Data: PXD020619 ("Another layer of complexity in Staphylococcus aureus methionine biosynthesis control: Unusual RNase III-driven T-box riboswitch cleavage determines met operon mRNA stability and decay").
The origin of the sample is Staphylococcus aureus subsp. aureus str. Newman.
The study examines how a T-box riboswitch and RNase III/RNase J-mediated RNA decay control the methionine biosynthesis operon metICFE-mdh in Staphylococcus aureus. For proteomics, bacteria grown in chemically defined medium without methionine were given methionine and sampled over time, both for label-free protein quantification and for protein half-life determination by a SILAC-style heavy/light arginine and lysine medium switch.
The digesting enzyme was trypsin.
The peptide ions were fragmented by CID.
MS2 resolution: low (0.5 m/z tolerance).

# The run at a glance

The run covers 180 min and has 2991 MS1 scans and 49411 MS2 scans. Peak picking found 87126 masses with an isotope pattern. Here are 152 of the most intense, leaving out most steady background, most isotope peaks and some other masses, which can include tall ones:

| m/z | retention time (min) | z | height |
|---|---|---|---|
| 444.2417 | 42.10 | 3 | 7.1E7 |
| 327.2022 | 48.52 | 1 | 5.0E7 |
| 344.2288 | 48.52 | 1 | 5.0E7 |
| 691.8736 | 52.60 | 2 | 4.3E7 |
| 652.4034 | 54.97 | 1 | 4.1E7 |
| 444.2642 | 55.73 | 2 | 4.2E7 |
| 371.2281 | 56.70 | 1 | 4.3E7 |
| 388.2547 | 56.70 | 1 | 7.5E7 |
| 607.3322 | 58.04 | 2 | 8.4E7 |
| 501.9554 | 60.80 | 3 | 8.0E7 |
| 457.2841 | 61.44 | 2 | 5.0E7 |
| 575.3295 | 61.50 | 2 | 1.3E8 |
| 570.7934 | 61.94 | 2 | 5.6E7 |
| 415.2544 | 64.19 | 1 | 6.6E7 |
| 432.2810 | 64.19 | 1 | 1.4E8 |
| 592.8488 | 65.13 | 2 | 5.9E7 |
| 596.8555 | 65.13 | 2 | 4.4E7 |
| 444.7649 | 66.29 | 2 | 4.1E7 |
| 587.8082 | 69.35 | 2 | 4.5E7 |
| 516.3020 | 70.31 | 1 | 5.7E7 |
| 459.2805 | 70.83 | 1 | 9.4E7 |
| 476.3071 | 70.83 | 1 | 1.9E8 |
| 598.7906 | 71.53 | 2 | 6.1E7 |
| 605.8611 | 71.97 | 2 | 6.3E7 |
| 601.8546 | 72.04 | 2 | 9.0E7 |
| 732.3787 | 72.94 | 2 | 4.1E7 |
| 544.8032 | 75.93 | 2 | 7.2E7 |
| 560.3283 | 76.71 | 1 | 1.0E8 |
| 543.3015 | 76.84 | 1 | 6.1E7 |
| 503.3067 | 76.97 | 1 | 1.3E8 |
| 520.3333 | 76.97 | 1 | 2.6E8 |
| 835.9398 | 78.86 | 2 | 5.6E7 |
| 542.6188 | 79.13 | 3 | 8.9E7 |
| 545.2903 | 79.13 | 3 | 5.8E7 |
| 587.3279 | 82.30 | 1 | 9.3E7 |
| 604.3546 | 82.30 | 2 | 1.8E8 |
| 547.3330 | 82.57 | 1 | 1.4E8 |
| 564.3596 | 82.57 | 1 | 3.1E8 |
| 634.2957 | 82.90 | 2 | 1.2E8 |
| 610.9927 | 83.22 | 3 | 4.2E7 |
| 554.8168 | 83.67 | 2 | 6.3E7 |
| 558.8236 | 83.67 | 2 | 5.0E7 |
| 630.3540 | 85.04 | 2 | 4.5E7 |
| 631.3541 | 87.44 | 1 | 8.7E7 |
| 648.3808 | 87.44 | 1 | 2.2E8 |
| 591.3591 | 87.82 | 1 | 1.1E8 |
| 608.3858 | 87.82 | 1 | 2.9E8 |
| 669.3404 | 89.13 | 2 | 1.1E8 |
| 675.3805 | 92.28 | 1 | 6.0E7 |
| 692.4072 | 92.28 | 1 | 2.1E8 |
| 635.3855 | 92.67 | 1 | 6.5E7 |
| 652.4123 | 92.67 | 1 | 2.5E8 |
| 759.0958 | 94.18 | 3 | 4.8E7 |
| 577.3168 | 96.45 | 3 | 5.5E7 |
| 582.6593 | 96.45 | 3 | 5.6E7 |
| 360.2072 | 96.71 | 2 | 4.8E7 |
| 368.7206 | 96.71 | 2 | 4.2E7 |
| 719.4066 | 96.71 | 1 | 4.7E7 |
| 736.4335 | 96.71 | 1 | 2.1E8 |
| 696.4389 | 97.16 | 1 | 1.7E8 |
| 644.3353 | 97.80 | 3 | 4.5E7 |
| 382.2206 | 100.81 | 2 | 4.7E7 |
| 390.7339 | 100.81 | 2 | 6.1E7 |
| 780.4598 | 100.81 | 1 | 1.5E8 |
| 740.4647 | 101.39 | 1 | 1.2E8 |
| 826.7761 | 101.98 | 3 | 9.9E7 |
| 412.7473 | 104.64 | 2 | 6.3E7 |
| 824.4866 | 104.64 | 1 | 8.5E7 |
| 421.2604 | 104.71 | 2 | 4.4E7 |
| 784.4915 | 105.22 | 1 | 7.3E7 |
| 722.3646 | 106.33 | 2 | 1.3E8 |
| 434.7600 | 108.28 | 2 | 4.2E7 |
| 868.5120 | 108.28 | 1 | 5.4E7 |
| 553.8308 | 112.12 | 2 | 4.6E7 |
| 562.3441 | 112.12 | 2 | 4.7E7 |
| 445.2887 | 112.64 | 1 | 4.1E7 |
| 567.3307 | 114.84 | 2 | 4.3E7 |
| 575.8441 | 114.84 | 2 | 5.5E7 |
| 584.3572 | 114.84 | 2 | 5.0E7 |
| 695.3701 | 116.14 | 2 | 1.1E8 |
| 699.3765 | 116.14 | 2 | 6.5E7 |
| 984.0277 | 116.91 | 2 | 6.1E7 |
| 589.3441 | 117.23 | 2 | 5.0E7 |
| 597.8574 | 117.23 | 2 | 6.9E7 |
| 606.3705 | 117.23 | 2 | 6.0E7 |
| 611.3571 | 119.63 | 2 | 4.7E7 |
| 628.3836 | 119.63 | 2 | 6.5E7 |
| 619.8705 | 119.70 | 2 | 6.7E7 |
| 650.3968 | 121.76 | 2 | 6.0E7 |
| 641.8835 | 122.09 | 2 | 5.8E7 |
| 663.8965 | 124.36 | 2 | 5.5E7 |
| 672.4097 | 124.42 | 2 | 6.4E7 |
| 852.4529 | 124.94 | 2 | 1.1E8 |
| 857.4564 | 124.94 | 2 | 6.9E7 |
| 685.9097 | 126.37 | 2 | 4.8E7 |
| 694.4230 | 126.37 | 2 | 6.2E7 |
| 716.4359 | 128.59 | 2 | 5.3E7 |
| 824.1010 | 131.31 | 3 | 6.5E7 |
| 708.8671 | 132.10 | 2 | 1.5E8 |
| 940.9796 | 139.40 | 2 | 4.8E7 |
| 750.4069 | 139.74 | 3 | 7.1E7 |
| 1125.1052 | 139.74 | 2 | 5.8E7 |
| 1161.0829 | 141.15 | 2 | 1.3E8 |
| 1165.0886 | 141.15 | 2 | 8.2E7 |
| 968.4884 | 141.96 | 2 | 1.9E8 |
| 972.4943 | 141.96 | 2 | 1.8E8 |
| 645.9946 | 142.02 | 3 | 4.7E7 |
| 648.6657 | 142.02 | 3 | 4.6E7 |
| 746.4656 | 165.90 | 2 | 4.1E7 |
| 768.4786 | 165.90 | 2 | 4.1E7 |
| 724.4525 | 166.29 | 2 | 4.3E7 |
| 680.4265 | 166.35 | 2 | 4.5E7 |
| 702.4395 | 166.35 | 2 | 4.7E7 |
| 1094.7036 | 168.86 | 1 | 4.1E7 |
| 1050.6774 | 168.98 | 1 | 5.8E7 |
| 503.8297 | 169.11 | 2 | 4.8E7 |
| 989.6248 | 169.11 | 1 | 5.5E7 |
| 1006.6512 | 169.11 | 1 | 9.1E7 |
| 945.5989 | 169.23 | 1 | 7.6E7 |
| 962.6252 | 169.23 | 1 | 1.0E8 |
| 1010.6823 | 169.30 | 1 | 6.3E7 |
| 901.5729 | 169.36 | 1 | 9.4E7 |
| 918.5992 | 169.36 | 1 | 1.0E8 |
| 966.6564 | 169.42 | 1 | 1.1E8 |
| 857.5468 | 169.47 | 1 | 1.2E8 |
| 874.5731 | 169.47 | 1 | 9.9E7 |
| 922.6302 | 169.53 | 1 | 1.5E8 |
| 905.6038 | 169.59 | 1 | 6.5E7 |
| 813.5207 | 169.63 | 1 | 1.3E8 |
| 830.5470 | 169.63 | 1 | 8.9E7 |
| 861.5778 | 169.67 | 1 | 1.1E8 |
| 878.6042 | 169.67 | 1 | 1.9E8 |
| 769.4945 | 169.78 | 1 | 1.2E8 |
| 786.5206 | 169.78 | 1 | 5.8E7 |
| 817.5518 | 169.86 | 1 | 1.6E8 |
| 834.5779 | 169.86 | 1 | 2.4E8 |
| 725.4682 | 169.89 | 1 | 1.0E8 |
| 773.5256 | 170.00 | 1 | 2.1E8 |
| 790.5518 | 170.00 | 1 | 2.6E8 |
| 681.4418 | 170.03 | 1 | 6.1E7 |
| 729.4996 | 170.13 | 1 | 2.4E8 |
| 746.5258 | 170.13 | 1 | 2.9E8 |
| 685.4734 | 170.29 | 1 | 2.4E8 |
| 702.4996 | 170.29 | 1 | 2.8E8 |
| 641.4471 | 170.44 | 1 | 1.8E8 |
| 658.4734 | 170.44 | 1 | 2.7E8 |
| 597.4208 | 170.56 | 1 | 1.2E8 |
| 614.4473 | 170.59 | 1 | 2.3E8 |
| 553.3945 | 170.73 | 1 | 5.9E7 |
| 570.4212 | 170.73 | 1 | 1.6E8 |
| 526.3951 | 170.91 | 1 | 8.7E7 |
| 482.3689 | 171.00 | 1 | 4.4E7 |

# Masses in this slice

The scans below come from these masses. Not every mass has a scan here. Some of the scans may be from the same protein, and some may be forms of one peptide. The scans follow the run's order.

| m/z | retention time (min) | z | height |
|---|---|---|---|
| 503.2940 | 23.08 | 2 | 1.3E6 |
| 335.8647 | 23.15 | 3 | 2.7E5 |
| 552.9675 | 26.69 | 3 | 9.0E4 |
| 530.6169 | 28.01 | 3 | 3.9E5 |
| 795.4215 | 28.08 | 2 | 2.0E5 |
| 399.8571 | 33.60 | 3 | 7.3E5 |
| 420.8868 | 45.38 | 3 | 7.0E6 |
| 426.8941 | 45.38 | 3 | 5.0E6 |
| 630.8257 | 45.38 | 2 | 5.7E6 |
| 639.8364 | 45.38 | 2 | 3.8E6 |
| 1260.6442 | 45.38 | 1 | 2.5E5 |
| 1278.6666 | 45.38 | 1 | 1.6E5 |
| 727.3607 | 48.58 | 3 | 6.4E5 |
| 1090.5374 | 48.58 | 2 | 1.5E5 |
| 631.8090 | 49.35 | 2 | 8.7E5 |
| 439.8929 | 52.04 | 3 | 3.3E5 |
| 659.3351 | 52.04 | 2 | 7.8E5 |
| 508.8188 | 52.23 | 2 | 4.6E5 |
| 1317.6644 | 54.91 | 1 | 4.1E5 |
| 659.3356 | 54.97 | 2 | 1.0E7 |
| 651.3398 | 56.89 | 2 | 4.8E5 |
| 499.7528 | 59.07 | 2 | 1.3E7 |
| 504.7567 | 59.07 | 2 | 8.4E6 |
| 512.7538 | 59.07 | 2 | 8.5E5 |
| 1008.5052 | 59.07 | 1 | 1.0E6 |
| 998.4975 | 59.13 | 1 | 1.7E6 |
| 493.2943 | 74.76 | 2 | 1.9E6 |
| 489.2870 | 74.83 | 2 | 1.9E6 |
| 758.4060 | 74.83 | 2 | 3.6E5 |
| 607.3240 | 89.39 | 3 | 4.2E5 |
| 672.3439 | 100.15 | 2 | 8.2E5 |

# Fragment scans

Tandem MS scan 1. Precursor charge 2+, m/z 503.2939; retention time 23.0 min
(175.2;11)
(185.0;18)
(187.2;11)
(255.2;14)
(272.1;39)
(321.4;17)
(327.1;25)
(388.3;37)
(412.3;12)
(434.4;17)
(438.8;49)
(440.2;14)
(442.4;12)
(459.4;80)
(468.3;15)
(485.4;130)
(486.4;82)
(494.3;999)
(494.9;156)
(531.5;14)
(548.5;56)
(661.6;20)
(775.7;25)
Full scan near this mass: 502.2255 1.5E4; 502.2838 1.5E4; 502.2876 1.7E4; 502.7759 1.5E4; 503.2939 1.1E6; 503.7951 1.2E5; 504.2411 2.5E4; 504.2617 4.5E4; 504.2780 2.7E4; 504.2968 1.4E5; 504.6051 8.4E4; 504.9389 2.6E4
First choice: ETNLNIK(+8)R(+10)
Est. probability: 0.99
Lower-ranked matches: nothing close
Peak annotations: y2 = 321.4; b3-H2O = 327.1; y6^2 = 388.3; y3 = 434.4; y7^2 = 438.8; precursor-H2O^2 = 494.3; y4 = 548.5; y6 = 775.7

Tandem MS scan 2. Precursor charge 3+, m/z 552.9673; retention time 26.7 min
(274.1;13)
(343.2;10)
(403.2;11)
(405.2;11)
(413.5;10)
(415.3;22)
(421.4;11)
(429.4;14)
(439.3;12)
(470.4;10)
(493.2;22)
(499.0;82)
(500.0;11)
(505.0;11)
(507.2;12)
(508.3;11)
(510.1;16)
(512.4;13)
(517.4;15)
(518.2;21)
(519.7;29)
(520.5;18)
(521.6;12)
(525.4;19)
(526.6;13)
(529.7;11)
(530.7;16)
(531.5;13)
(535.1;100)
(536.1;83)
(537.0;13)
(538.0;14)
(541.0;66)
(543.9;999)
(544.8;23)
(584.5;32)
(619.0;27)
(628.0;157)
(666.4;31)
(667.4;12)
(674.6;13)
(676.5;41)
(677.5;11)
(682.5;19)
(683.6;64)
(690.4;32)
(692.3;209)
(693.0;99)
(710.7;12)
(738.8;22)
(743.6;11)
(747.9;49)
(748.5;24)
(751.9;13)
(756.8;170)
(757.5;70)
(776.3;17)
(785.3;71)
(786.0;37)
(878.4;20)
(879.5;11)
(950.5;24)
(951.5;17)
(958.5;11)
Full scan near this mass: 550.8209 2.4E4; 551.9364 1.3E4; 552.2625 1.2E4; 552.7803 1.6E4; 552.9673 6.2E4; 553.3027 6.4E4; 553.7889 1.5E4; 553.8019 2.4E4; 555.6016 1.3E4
First choice: SGEESEVLVADK(+8)NK(+8)K(+8)
Est. probability: 0.99
Lower-ranked matches: nothing close
Peak annotations: y13-H2O^3 = 499.0; y9^2 = 519.7; y10^2 = 584.5; y11^2 = 628.0; y12^2 = 692.3; y13^2 = 756.8; y14^2 = 785.3

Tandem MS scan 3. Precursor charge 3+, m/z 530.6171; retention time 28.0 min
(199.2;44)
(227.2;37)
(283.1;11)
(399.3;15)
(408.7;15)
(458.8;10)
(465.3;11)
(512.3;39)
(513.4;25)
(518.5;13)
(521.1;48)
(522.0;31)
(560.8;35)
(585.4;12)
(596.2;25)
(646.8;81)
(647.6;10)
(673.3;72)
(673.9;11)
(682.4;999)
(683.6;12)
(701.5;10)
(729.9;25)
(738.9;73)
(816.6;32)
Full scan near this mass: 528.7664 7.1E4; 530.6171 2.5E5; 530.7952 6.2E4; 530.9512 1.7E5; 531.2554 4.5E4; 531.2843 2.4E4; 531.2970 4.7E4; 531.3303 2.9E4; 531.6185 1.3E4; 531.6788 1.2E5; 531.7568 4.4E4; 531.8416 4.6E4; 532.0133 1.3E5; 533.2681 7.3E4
First choice: LLATAGEEK(+8)EQEGAK(+8)
Est. probability: 0.99
Lower-ranked matches: nothing close
Peak annotations: a2 = 199.2; b2 = 227.2; y10^2 = 560.8; y11^2 = 596.2; y12^2 = 646.8; y13^2 = 682.4; y14-H2O^2 = 729.9; y14^2 = 738.9

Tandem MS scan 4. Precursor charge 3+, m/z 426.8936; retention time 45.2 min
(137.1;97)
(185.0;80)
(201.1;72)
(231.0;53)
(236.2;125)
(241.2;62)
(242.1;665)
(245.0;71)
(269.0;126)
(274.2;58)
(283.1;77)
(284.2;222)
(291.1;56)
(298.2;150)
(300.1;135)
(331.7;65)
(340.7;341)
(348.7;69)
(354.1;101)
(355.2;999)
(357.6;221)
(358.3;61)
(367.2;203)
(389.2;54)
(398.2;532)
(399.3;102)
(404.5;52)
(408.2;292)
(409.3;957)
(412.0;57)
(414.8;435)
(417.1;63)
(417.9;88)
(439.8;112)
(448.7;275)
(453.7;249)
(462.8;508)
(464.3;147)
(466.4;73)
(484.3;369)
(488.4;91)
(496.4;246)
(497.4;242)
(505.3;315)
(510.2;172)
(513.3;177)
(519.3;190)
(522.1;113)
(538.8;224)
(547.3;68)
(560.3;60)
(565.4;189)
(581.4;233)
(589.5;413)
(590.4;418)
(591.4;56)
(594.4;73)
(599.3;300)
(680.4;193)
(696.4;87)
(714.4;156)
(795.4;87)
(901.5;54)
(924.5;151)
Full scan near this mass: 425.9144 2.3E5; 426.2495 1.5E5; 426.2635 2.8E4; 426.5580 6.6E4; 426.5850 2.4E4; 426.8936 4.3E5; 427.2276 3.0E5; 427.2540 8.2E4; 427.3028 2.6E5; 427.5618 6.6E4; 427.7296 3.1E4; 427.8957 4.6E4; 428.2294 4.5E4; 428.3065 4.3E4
First choice: VK(+8)DLTDDELGR(+10)
Est. probability: 0.99
Lower-ranked matches: nothing close
Peak annotations: y1 = 185.0; b2 = 236.2; y2 = 242.1; b5-H2O^2 = 274.2; b5^2 = 283.1; y5^2 = 300.1; b6-H2O^2 = 331.7; b6^2 = 340.7; y6-H2O^2 = 348.7; y3 = 355.2; y6^2 = 357.6; b7-H2O^2 = 389.2; b7^2 = 398.2; y7^2 = 408.2; b8-H2O^2 = 453.7; b8^2 = 462.8; b4 = 464.3; y4 = 484.3; b9-H2O^2 = 510.2; y9-H2O^2 = 513.3; b9^2 = 519.3; y9^2 = 522.1; b10-H2O^2 = 538.8; b5-H2O = 547.3; b5 = 565.4; y10-H2O^2 or y5-H2O = 581.4; y10^2 = 590.4; y5 = 599.3; b6 = 680.4; y6-H2O = 696.4; y6 = 714.4; b7 = 795.4; b8 = 924.5

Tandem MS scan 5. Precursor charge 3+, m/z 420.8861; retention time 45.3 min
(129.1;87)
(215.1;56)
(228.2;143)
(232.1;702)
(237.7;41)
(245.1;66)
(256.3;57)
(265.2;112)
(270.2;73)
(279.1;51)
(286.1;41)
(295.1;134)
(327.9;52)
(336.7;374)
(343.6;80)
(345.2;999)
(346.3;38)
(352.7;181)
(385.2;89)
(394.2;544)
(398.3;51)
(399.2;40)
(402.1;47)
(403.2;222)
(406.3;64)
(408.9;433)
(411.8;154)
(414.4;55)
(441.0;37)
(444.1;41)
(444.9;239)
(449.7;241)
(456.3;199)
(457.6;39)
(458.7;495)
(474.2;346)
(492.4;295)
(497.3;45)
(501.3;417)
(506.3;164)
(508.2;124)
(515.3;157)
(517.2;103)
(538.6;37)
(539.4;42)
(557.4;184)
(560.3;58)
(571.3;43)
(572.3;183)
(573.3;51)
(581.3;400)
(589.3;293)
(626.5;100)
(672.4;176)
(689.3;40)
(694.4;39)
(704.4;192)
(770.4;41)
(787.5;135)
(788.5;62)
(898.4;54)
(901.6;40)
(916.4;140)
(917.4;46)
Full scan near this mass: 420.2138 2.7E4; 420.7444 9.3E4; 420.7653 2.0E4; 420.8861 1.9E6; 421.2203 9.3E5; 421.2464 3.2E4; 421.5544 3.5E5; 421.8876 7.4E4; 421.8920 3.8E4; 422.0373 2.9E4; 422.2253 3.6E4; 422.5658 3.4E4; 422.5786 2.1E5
First choice: VKDLTDDELGR
Est. probability: 0.99
Lower-ranked matches: nothing close
Peak annotations: b2 = 228.2; y2 = 232.1; y4^2 = 237.7; b5^2 = 279.1; y5^2 = 295.1; b6^2 = 336.7; y3 = 345.2; y6^2 = 352.7; b7-H2O^2 = 385.2; b7^2 = 394.2; y7^2 = 403.2; b8-H2O^2 = 449.7; b4 = 456.3; b8^2 = 458.7; y4 = 474.2; b9-H2O^2 = 506.3; b9^2 = 515.3; y9^2 = 517.2; b5-H2O = 539.4; b5 = 557.4; y5-H2O = 571.3; y5-NH3 or y10-H2O^2 = 572.3; y10^2 = 581.3; y5 = 589.3; b6 = 672.4; y6 = 704.4; b7-NH3 = 770.4; b7 = 787.5; b7+i = 788.5; b8-H2O = 898.4; b8 = 916.4; b8+i = 917.4

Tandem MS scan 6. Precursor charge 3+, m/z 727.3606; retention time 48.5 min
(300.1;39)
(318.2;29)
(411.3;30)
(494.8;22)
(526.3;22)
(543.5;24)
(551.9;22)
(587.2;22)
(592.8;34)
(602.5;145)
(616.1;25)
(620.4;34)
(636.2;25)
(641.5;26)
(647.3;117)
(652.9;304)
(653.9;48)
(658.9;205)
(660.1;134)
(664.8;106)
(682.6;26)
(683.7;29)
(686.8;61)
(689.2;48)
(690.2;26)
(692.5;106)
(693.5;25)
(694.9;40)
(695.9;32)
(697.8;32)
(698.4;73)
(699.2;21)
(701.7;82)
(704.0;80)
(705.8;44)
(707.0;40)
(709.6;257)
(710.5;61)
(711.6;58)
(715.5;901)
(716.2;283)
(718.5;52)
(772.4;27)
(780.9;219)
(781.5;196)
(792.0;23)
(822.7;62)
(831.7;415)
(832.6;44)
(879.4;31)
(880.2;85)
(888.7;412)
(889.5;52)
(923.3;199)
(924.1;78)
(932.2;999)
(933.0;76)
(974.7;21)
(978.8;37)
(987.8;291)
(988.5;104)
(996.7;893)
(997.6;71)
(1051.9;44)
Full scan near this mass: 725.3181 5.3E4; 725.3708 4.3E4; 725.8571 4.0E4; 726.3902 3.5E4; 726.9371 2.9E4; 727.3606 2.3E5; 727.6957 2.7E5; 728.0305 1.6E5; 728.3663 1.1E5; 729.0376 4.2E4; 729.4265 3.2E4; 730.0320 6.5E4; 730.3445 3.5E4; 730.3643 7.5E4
First choice: STESNTNQDTNTTKDVIALK
Est. probability: 0.99
Lower-ranked matches: nothing close
Peak annotations: b3-H2O = 300.1; b3 = 318.2; y10^2 = 551.9; y11^2 = 602.5; b6 = 620.4; b12^2 = 647.3; y18^3 = 664.8; b7-H2O = 716.2; y14^2 = 780.9; y15^2 = 831.7; y16^2 = 888.7; y17^2 = 932.2; y18-H2O^2 = 987.8; y9 = 988.5; y18^2 = 996.7

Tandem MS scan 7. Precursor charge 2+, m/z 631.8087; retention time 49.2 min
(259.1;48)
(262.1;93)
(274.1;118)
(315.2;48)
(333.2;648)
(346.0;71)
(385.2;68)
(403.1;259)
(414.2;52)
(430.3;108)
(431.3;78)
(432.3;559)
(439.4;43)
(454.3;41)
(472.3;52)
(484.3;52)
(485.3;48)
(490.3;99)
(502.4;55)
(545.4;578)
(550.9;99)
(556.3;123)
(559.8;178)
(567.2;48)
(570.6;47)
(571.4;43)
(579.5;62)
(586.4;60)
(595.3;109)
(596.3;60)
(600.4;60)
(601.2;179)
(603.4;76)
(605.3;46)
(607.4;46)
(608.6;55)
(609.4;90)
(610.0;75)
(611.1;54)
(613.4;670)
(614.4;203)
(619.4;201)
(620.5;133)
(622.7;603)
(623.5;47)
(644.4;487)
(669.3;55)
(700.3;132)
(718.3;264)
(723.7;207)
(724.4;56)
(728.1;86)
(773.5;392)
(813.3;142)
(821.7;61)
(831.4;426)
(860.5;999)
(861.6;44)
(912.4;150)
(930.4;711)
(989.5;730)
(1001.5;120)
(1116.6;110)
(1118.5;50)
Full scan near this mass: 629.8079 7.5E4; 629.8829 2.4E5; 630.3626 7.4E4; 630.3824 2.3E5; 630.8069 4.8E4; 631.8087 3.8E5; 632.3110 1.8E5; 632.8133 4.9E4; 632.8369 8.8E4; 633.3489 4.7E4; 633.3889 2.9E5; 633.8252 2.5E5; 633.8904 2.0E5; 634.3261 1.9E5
First choice: SGEESEVLVADK
Est. probability: 0.99
Lower-ranked matches: nothing close
Peak annotations: y2 = 262.1; b3 = 274.1; y3-H2O = 315.2; y3 = 333.2; b4-H2O = 385.2; b4 = 403.1; y4-H2O = 414.2; y4 = 432.3; b5-H2O = 472.3; b5 = 490.3; y5 = 545.4; y10-H2O^2 = 550.9; y10^2 = 559.8; b6-H2O = 601.2; b6 = 619.4; precursor-H2O^2 = 622.7; y6 = 644.4; b7-H2O = 700.3; b7 = 718.3; y7 = 773.5; b8-H2O = 813.3; b8 = 831.4; y8 = 860.5; y8+i = 861.6; b9-H2O = 912.4; b9 = 930.4; y9 = 989.5; b10 = 1001.5; b11 = 1116.6

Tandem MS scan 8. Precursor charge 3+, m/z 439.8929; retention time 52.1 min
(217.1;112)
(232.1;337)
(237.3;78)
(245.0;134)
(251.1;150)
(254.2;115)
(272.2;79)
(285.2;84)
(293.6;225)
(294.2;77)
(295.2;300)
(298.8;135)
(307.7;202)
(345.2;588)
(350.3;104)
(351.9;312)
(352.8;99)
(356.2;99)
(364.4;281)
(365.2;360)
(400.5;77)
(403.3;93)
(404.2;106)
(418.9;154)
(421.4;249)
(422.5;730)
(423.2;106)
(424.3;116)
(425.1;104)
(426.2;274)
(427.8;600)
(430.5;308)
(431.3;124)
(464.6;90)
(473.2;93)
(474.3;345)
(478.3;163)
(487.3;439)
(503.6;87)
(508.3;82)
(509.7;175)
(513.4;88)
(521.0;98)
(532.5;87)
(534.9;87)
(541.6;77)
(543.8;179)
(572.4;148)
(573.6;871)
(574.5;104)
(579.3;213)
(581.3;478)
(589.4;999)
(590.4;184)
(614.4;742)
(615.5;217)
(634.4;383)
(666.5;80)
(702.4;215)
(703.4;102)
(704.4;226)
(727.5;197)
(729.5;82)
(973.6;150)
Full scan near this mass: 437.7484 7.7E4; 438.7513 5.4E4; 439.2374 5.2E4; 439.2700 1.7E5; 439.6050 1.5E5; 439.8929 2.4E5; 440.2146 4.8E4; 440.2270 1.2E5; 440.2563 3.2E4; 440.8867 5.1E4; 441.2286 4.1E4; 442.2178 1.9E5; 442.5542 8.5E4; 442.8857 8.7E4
Against scan 5, the neutral mass is about 57.02 Da heavier. Recurring here: that scan's y2, y3, y4, y5, y5^2, y6, y7^2 and y10^2. Shifted by that mass, divided by the ion's charge: that scan's b2 to 285.2, b4 to 513.4, b5 to 614.4, b5^2 to 307.7, b6 to 729.5.
First choice: (cam)-VKDLTDDELGR
Est. probability: 0.85
Lower-ranked matches: something else, 0.15
Peak annotations: y2 = 232.1; b2 = 285.2; y5^2 = 295.2; b5-H2O^2 = 298.8; b5^2 = 307.7; y3 = 345.2; b6-H2O^2 = 356.2; b6^2 = 365.2; b3 = 400.5; y7^2 = 403.3; b7^2 = 422.5; y4 = 474.3; b8-H2O^2 = 478.3; b8^2 = 487.3; b4 = 513.4; b9-H2O^2 = 534.9; b9^2 = 543.8; b10^2 or y10-H2O^2 = 572.4; y10^2 = 581.3; y5 = 589.4; y5+i = 590.4; b5 = 614.4; b5+i = 615.5; y6 = 704.4; b6 = 729.5; b8 = 973.6

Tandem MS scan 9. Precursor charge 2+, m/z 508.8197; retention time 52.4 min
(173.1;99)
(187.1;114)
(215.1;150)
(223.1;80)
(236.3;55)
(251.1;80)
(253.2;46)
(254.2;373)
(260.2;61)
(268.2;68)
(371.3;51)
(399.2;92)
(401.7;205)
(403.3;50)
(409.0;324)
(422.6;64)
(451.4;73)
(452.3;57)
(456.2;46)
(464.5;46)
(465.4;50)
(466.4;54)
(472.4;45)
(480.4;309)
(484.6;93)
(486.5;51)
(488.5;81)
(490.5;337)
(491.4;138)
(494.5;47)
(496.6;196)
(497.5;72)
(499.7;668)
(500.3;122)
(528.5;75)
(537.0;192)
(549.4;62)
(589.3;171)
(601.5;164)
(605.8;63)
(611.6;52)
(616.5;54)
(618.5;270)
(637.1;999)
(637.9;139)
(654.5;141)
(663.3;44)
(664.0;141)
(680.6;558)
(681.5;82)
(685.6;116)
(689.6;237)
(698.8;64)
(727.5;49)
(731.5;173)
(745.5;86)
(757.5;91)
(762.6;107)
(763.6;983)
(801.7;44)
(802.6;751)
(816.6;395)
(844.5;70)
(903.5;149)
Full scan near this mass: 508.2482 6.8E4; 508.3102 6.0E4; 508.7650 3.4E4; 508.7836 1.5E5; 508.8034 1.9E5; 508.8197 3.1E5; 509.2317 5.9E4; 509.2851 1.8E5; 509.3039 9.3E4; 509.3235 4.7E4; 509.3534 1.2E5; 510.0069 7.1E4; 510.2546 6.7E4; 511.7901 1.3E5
First choice: DVIALK(+8)DVK(+8)
Est. probability: 0.99
Lower-ranked matches: nothing close
Peak annotations: a2 = 187.1; b2 = 215.1; y2-H2O = 236.3; y4^2 = 253.2; y2 = 254.2; a4 = 371.3; b4 = 399.2; y8^2 = 451.4; precursor-H2O^2 = 499.7; y5 = 618.5; y6 = 689.6; b7-H2O = 745.5; b7 = 763.6; y7 = 802.6; b8-H2O = 844.5

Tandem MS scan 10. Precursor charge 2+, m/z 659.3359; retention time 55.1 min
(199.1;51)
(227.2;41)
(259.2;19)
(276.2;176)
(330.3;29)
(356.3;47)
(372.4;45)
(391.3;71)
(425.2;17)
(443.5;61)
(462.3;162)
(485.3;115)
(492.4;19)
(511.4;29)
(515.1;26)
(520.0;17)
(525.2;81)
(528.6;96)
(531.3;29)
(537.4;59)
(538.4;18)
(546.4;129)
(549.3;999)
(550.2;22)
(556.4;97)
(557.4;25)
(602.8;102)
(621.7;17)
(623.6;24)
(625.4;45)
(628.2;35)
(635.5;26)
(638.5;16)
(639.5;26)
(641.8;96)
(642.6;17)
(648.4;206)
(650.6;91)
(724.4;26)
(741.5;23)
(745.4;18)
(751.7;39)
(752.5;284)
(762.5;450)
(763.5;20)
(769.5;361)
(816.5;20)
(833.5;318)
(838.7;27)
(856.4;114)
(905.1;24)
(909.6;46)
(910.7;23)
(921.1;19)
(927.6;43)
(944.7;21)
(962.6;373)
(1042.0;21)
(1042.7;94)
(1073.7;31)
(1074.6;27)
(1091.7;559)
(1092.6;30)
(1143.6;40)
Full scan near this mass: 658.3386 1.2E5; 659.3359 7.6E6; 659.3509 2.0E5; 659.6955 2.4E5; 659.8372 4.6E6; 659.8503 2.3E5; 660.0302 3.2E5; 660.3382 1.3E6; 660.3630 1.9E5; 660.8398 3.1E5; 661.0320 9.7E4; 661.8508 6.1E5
First choice: ILEEANVSADTR
Est. probability: 0.99
Lower-ranked matches: nothing close
Peak annotations: b2 = 227.2; y2 = 276.2; b3 = 356.3; y3 = 391.3; y4 = 462.3; b4 = 485.3; y5-H2O = 531.3; y10^2 = 546.4; y5 = 549.3; y5+i = 550.2; b5 = 556.4; b5+i = 557.4; y11^2 = 602.8; y6 = 648.4; precursor-H2O^2 = 650.6; a7 = 741.5; y7-NH3 = 745.4; b7-NH3 = 752.5; y7 = 762.5; y7+i = 763.5; b7 = 769.5; y8 = 833.5; b8 = 856.4; b9-H2O = 909.6; b9-H2O+i = 910.7; b9 = 927.6; y9 = 962.6; b10 = 1042.7; y10 = 1091.7; y10+i = 1092.6; b11 = 1143.6

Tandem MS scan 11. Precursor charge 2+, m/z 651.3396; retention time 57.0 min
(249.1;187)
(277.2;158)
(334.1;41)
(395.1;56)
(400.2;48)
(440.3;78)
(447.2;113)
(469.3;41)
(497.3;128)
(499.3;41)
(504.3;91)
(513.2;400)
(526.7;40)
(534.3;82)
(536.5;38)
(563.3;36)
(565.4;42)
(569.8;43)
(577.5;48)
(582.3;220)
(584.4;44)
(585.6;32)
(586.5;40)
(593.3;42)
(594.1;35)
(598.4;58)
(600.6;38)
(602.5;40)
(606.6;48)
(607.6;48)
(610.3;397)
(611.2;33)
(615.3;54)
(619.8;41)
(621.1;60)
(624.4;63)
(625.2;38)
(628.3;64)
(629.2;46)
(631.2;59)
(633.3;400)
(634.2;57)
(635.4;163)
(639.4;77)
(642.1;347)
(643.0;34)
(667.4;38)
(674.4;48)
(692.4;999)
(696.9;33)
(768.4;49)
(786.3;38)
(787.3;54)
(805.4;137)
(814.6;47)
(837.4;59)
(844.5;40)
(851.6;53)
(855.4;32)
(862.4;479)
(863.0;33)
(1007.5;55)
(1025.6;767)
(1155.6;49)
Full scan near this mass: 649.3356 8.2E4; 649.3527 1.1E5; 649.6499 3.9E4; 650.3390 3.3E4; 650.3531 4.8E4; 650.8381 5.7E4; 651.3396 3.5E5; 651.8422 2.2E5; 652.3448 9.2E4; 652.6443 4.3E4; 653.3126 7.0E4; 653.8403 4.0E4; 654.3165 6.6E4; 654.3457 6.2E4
First choice: YIYGIGTSTAQK
Est. probability: 0.99
Lower-ranked matches: nothing close
Peak annotations: a2 = 249.1; b2 = 277.2; b3 = 440.3; y4 = 447.2; a4 = 469.3; b4 = 497.3; y10-H2O^2 = 504.3; y10^2 = 513.2; y5 = 534.3; a5 = 582.3; b5 = 610.3; b5+i = 611.2; y6 = 635.4; a6 = 639.4; precursor-H2O^2 = 642.1; b6 = 667.4; y7-H2O = 674.4; y7 = 692.4; b7 = 768.4; y8 = 805.4; b8-H2O = 837.4; y9-H2O = 844.5; b8 = 855.4; y9 = 862.4; y10-H2O = 1007.5; y10 = 1025.6; b11 = 1155.6

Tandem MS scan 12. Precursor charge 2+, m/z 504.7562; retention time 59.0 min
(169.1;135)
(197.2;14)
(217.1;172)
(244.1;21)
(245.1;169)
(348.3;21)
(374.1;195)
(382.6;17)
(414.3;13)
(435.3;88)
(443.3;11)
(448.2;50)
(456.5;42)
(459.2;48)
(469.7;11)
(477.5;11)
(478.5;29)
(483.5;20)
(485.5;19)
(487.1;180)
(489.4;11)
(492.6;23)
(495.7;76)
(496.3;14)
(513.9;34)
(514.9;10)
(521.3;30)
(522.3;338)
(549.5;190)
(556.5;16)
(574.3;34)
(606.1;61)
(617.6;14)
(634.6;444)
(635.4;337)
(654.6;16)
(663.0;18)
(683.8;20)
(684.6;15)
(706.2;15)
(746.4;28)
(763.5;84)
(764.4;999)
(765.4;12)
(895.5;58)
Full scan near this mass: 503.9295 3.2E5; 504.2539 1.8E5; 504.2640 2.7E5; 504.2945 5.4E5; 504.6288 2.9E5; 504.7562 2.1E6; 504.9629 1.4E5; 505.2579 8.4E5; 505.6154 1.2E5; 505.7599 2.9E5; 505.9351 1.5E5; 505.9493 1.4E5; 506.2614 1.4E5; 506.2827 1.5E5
First choice: LMEISSYR(+10)
Est. probability: 0.99
Lower-ranked matches: nothing close
Peak annotations: a2 = 217.1; b2 = 245.1; y2 = 348.3; b3 = 374.1; y3 = 435.3; y7^2 = 448.2; b4 = 487.1; precursor-H2O^2 = 495.7; y4 = 522.3; b5 = 574.3; y5 = 635.4; y6-H2O = 746.4; y6 = 764.4; y6+i = 765.4; y7 = 895.5

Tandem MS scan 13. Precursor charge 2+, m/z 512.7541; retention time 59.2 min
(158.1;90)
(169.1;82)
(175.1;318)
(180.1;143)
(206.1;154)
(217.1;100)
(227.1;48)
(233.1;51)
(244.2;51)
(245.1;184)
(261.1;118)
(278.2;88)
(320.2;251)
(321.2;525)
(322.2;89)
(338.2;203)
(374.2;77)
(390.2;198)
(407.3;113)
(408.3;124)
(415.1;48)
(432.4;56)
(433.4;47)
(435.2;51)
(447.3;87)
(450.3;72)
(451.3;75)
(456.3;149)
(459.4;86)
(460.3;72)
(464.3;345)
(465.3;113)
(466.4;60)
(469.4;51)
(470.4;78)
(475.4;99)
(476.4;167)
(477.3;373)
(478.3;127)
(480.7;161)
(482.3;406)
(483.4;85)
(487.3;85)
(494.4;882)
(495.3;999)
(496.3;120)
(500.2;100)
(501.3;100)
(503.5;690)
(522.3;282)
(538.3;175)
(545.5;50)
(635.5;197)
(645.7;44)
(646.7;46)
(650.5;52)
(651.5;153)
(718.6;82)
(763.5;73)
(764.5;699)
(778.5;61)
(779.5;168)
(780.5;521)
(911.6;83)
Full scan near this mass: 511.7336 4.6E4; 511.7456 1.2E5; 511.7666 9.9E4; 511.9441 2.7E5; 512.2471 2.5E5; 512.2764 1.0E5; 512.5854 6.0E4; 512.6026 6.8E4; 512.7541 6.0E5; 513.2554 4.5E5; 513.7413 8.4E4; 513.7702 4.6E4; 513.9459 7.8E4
Relative to scan 12, the neutral mass is about 16.00 Da heavier. Shared peaks include scan 12's y3, y4, y5 and y6. Moved by the same mass, divided by the ion's charge: that scan's b2 to 261.1, b3 to 390.2, y7 to 911.6, y7^2 to 456.3.
First choice: LM(ox)EISSYR(+10)
Est. probability: 0.99
Lower-ranked matches: nothing close
Peak annotations: a2 = 233.1; b2-NH3 = 244.2; b2 = 261.1; b3 = 390.2; y3 = 435.2; y7^2 = 456.3; a4 = 475.4; y4 = 522.3; y5 = 635.5; y6 = 764.5; y7 = 911.6

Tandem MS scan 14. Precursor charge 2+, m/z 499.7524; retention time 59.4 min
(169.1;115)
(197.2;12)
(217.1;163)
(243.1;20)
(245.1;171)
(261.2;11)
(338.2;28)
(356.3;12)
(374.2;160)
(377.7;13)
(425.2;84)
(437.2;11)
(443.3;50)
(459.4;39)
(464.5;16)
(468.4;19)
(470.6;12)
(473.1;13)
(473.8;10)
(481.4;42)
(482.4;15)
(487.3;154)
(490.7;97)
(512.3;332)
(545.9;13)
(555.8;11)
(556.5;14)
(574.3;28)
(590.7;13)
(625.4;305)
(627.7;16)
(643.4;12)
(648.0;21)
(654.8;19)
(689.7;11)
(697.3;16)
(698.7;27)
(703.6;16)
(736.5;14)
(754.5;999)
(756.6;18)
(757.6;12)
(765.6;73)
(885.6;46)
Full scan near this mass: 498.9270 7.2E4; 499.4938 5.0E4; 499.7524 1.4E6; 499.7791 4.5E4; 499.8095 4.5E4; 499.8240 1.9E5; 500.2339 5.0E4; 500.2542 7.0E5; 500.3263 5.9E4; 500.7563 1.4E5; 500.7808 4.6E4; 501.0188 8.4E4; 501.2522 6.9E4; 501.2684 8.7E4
Against scan 12, this peptide measures about 10.01 Da lighter. Recurring here: scan 12's b2, b3, b4 and b5. Shifted by that mass: that scan's y2 to 338.2, y3 to 425.2, y4 to 512.3, y5 to 625.4, y6 to 754.5.
First choice: LMEISSYR
Est. probability: 0.99
Lower-ranked matches: nothing close
Peak annotations: a2 = 217.1; b2 = 245.1; y2 = 338.2; b3 = 374.2; y3 = 425.2; y7^2 = 443.3; a4 = 459.4; b4 = 487.3; precursor-H2O^2 = 490.7; y4 = 512.3; b5 = 574.3; y5 = 625.4; y6 = 754.5; y7 = 885.6

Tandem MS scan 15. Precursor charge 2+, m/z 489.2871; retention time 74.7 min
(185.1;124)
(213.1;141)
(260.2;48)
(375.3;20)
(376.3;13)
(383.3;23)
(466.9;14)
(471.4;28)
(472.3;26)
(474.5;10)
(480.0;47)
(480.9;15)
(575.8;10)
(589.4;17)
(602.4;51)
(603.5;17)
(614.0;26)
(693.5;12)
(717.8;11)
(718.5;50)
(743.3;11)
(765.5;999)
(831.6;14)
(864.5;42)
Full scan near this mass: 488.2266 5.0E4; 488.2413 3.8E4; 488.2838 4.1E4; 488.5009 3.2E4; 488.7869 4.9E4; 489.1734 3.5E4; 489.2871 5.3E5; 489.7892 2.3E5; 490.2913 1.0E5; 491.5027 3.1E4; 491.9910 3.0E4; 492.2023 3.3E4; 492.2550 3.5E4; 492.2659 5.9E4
First choice: LVYNIDLK
Est. probability: 0.99
Lower-ranked matches: nothing close
Peak annotations: a2 = 185.1; b2 = 213.1; y2 = 260.2; y3 = 375.3; y6^2 = 383.3; y4-NH3 = 471.4; y5 = 602.4; b6 = 718.5; y6 = 765.5; b7 = 831.6; y7 = 864.5

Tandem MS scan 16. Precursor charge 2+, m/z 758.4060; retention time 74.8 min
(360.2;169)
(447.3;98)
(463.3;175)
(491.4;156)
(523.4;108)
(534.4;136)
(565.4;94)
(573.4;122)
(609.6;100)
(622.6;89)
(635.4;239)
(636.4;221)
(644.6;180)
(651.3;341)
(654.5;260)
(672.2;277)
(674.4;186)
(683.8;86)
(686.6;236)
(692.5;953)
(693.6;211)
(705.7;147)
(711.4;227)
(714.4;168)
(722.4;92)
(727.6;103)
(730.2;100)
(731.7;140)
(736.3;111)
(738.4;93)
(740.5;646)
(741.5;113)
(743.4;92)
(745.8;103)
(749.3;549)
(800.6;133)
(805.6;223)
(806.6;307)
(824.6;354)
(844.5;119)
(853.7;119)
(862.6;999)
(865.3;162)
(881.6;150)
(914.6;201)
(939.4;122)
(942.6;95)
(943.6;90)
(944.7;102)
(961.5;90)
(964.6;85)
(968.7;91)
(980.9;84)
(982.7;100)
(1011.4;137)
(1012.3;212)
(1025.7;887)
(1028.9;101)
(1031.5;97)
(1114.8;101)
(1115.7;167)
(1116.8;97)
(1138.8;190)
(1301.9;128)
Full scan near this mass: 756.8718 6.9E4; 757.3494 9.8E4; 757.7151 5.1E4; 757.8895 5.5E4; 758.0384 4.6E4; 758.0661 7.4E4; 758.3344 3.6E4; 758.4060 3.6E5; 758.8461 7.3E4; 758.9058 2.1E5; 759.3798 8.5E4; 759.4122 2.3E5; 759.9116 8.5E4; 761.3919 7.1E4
Relative to scan 11, the neutral mass is about 214.13 Da heavier. Shared peaks include that scan's y4, y5, y6, y7, y8, y9 and y10. Moved by the same mass: scan 11's b2 to 491.4 (b4 here), b3 to 654.5 (b5 here), b4 to 711.4 (b6 here), b5 to 824.6 (b7 here), b6 to 881.6 (b8 here).
First choice: LTYIYGIGTSTAQK
Est. probability: 0.99
Lower-ranked matches: nothing close
Peak annotations: b3-H2O = 360.2; y4 = 447.3; b4 = 491.4; y5 = 534.4; y6 = 635.4; y12^2 = 651.3; b5 = 654.5; y7-H2O = 674.4; y7 = 692.5; b6 = 711.4; precursor-H2O^2 = 749.3; y8 = 805.6; b7-H2O = 806.6; b7 = 824.6; a8 = 853.7; y9 = 862.6; b8 = 881.6; b9-H2O = 964.6; b9 = 982.7; y10 = 1025.7; y11 = 1138.8; y12 = 1301.9

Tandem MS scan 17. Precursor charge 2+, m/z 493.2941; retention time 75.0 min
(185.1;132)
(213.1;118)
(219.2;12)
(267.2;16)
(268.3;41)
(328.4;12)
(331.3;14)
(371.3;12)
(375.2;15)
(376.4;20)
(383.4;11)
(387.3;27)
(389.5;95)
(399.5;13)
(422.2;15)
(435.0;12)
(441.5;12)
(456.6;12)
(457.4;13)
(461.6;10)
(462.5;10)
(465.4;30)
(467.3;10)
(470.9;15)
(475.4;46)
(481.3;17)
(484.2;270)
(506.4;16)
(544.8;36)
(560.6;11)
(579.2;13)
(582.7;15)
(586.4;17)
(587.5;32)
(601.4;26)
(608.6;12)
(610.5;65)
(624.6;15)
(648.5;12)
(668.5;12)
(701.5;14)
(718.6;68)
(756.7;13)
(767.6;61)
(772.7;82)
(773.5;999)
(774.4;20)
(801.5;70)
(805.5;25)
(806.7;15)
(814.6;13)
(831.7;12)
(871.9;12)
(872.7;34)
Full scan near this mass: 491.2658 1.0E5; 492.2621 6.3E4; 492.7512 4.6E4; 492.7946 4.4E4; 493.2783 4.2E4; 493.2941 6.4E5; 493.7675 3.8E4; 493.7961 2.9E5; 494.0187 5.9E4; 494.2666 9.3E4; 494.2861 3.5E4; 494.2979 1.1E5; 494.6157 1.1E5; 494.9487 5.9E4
Against scan 15, the neutral mass is about 8.01 Da heavier. Shared peaks include scan 15's b2 and b6. Shifted by that mass, divided by the ion's charge: scan 15's y2 to 268.3, y5 to 610.5, y6 to 773.5, y6^2 to 387.3, y7 to 872.7.
First choice: LVYNIDLK(+8)
Est. probability: 0.99
Lower-ranked matches: nothing close
Peak annotations: a2 = 185.1; b2 = 213.1; y2 = 268.3; y6^2 = 387.3; precursor-H2O^2 = 484.2; y5 = 610.5; b6 = 718.6; y6 = 773.5; y6+i = 774.4; y7 = 872.7

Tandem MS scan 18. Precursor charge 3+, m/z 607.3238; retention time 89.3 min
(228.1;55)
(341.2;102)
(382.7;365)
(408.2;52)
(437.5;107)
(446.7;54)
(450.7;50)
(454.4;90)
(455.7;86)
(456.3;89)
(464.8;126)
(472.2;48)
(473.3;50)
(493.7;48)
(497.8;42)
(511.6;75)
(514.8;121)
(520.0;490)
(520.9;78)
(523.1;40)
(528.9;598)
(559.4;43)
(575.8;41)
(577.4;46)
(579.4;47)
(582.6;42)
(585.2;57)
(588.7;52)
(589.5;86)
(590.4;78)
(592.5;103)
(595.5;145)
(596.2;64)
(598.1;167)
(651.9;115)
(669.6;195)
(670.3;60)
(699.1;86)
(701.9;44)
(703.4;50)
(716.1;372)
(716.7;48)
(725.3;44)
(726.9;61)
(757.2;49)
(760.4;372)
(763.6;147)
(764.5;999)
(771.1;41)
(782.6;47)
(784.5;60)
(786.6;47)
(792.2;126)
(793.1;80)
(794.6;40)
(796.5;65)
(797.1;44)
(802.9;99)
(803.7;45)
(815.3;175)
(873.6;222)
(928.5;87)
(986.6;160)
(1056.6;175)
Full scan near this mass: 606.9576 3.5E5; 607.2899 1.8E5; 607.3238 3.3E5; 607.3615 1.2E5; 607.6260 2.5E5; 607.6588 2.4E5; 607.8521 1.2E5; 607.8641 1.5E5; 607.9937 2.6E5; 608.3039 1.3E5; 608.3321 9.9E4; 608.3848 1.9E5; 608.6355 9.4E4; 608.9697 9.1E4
First choice: no reliable match

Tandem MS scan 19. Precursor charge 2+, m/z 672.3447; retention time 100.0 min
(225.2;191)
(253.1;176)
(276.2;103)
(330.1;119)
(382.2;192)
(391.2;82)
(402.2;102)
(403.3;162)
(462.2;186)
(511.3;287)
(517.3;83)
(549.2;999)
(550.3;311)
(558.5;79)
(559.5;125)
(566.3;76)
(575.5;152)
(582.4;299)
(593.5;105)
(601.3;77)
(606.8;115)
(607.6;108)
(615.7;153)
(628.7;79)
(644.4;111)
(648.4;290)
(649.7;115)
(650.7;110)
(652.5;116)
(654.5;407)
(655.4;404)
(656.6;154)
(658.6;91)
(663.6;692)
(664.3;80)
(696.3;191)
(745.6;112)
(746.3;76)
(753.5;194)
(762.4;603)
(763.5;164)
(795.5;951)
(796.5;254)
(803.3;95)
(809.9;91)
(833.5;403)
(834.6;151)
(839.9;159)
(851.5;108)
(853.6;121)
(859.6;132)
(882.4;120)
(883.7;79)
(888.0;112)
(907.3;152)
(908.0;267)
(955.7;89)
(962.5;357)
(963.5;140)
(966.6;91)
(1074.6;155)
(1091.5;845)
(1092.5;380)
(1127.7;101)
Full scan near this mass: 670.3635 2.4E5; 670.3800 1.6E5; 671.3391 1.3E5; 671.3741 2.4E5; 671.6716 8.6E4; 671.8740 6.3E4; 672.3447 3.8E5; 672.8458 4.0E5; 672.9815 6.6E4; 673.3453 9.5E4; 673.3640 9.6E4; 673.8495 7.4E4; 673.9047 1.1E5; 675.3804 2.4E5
Compared with scan 10, the neutral mass is about 26.02 Da heavier. Recurring here: scan 10's y3, y4, y5, y6, y7, y8, y9 and y10. Moved by the same mass: that scan's b2 to 253.1, b3 to 382.2, b4 to 511.3, b5 to 582.4, b7 to 795.5.
First choice: (+26)-ILEEANVSADTR
Est. probability: 0.75
Lower-ranked matches: something else, 0.25
Peak annotations: a2 = 225.2; b2 = 253.1; y2 = 276.2; b3 = 382.2; y3 = 391.2; y4 = 462.2; b4 = 511.3; y5 = 549.2; y5+i = 550.3; b5 = 582.4; y6 = 648.4; precursor-H2O^2 = 663.6; b6 = 696.3; y7 = 762.4; y7+i = 763.5; b7 = 795.5; b7+i = 796.5; y8 = 833.5; y8+i = 834.6; b8 = 882.4; y9 = 962.5; y9+i = 963.5; y10 = 1091.5; y10+i = 1092.5

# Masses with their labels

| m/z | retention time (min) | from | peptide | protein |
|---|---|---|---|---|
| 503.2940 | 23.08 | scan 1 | ETNLNIK(+8)R(+10) | rpsM |
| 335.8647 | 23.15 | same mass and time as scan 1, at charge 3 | ETNLNIK(+8)R(+10) | rpsM |
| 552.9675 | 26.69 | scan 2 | SGEESEVLVADK(+8)NK(+8)K(+8) | Uncharacterized protein (A0A0H3K685) |
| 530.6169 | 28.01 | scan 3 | LLATAGEEK(+8)EQEGAK(+8) | dapE |
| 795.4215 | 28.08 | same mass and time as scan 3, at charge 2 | LLATAGEEK(+8)EQEGAK(+8) | dapE |
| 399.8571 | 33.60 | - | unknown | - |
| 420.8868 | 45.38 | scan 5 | VKDLTDDELGR | rpsM |
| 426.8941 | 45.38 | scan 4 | VK(+8)DLTDDELGR(+10) | rpsM |
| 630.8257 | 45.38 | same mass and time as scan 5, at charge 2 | VKDLTDDELGR | rpsM |
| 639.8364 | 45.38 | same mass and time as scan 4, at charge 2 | VK(+8)DLTDDELGR(+10) | rpsM |
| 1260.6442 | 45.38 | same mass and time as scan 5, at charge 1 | VKDLTDDELGR | rpsM |
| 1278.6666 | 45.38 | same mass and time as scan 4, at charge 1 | VK(+8)DLTDDELGR(+10) | rpsM |
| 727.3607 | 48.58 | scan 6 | STESNTNQDTNTTKDVIALK | Uncharacterized protein (A0A0H3K685) |
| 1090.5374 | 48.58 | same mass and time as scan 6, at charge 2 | STESNTNQDTNTTKDVIALK | Uncharacterized protein (A0A0H3K685) |
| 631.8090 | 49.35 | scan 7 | SGEESEVLVADK | Uncharacterized protein (A0A0H3K685) |
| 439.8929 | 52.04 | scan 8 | (cam)-VKDLTDDELGR | rpsM |
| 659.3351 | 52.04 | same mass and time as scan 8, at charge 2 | (cam)-VKDLTDDELGR | rpsM |
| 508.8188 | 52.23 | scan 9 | DVIALK(+8)DVK(+8) | Uncharacterized protein (A0A0H3K685) |
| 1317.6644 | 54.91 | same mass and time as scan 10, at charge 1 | ILEEANVSADTR | rpsM |
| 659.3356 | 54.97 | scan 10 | ILEEANVSADTR | rpsM |
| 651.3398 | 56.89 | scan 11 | YIYGIGTSTAQK | rpsM |
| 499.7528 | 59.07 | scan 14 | LMEISSYR | rpsM |
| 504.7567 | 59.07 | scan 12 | LMEISSYR(+10) | rpsM |
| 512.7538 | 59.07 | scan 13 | LM(ox)EISSYR(+10) | rpsM |
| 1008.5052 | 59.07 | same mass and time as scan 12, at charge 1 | LMEISSYR(+10) | rpsM |
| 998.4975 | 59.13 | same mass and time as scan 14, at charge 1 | LMEISSYR | rpsM |
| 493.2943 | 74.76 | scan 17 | LVYNIDLK(+8) | Uncharacterized protein (A0A0H3K685) |
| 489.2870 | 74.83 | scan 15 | LVYNIDLK | Uncharacterized protein (A0A0H3K685) |
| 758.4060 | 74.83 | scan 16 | LTYIYGIGTSTAQK | rpsM |
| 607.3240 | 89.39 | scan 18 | unknown | - |
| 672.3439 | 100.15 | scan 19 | (+26)-ILEEANVSADTR (uncertain) | rpsM, if the peptide is right |

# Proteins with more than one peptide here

- Scans 1, 4, 5, 8, 10, 11, 12, 13, 14 and 16: 6 peptides of Small ribosomal subunit protein uS13 (rpsM, A6QJ68). These scans cover residues 19-55 and 72-87 of its 121 residues. Scan 19 may belong here too.
- Scans 2, 6, 7, 9, 15 and 17: 5 peptides of Uncharacterized protein (NWMN_0364, A0A0H3K685). These scans cover residues 30-52, 92-106 and 159-166 of its 190 residues.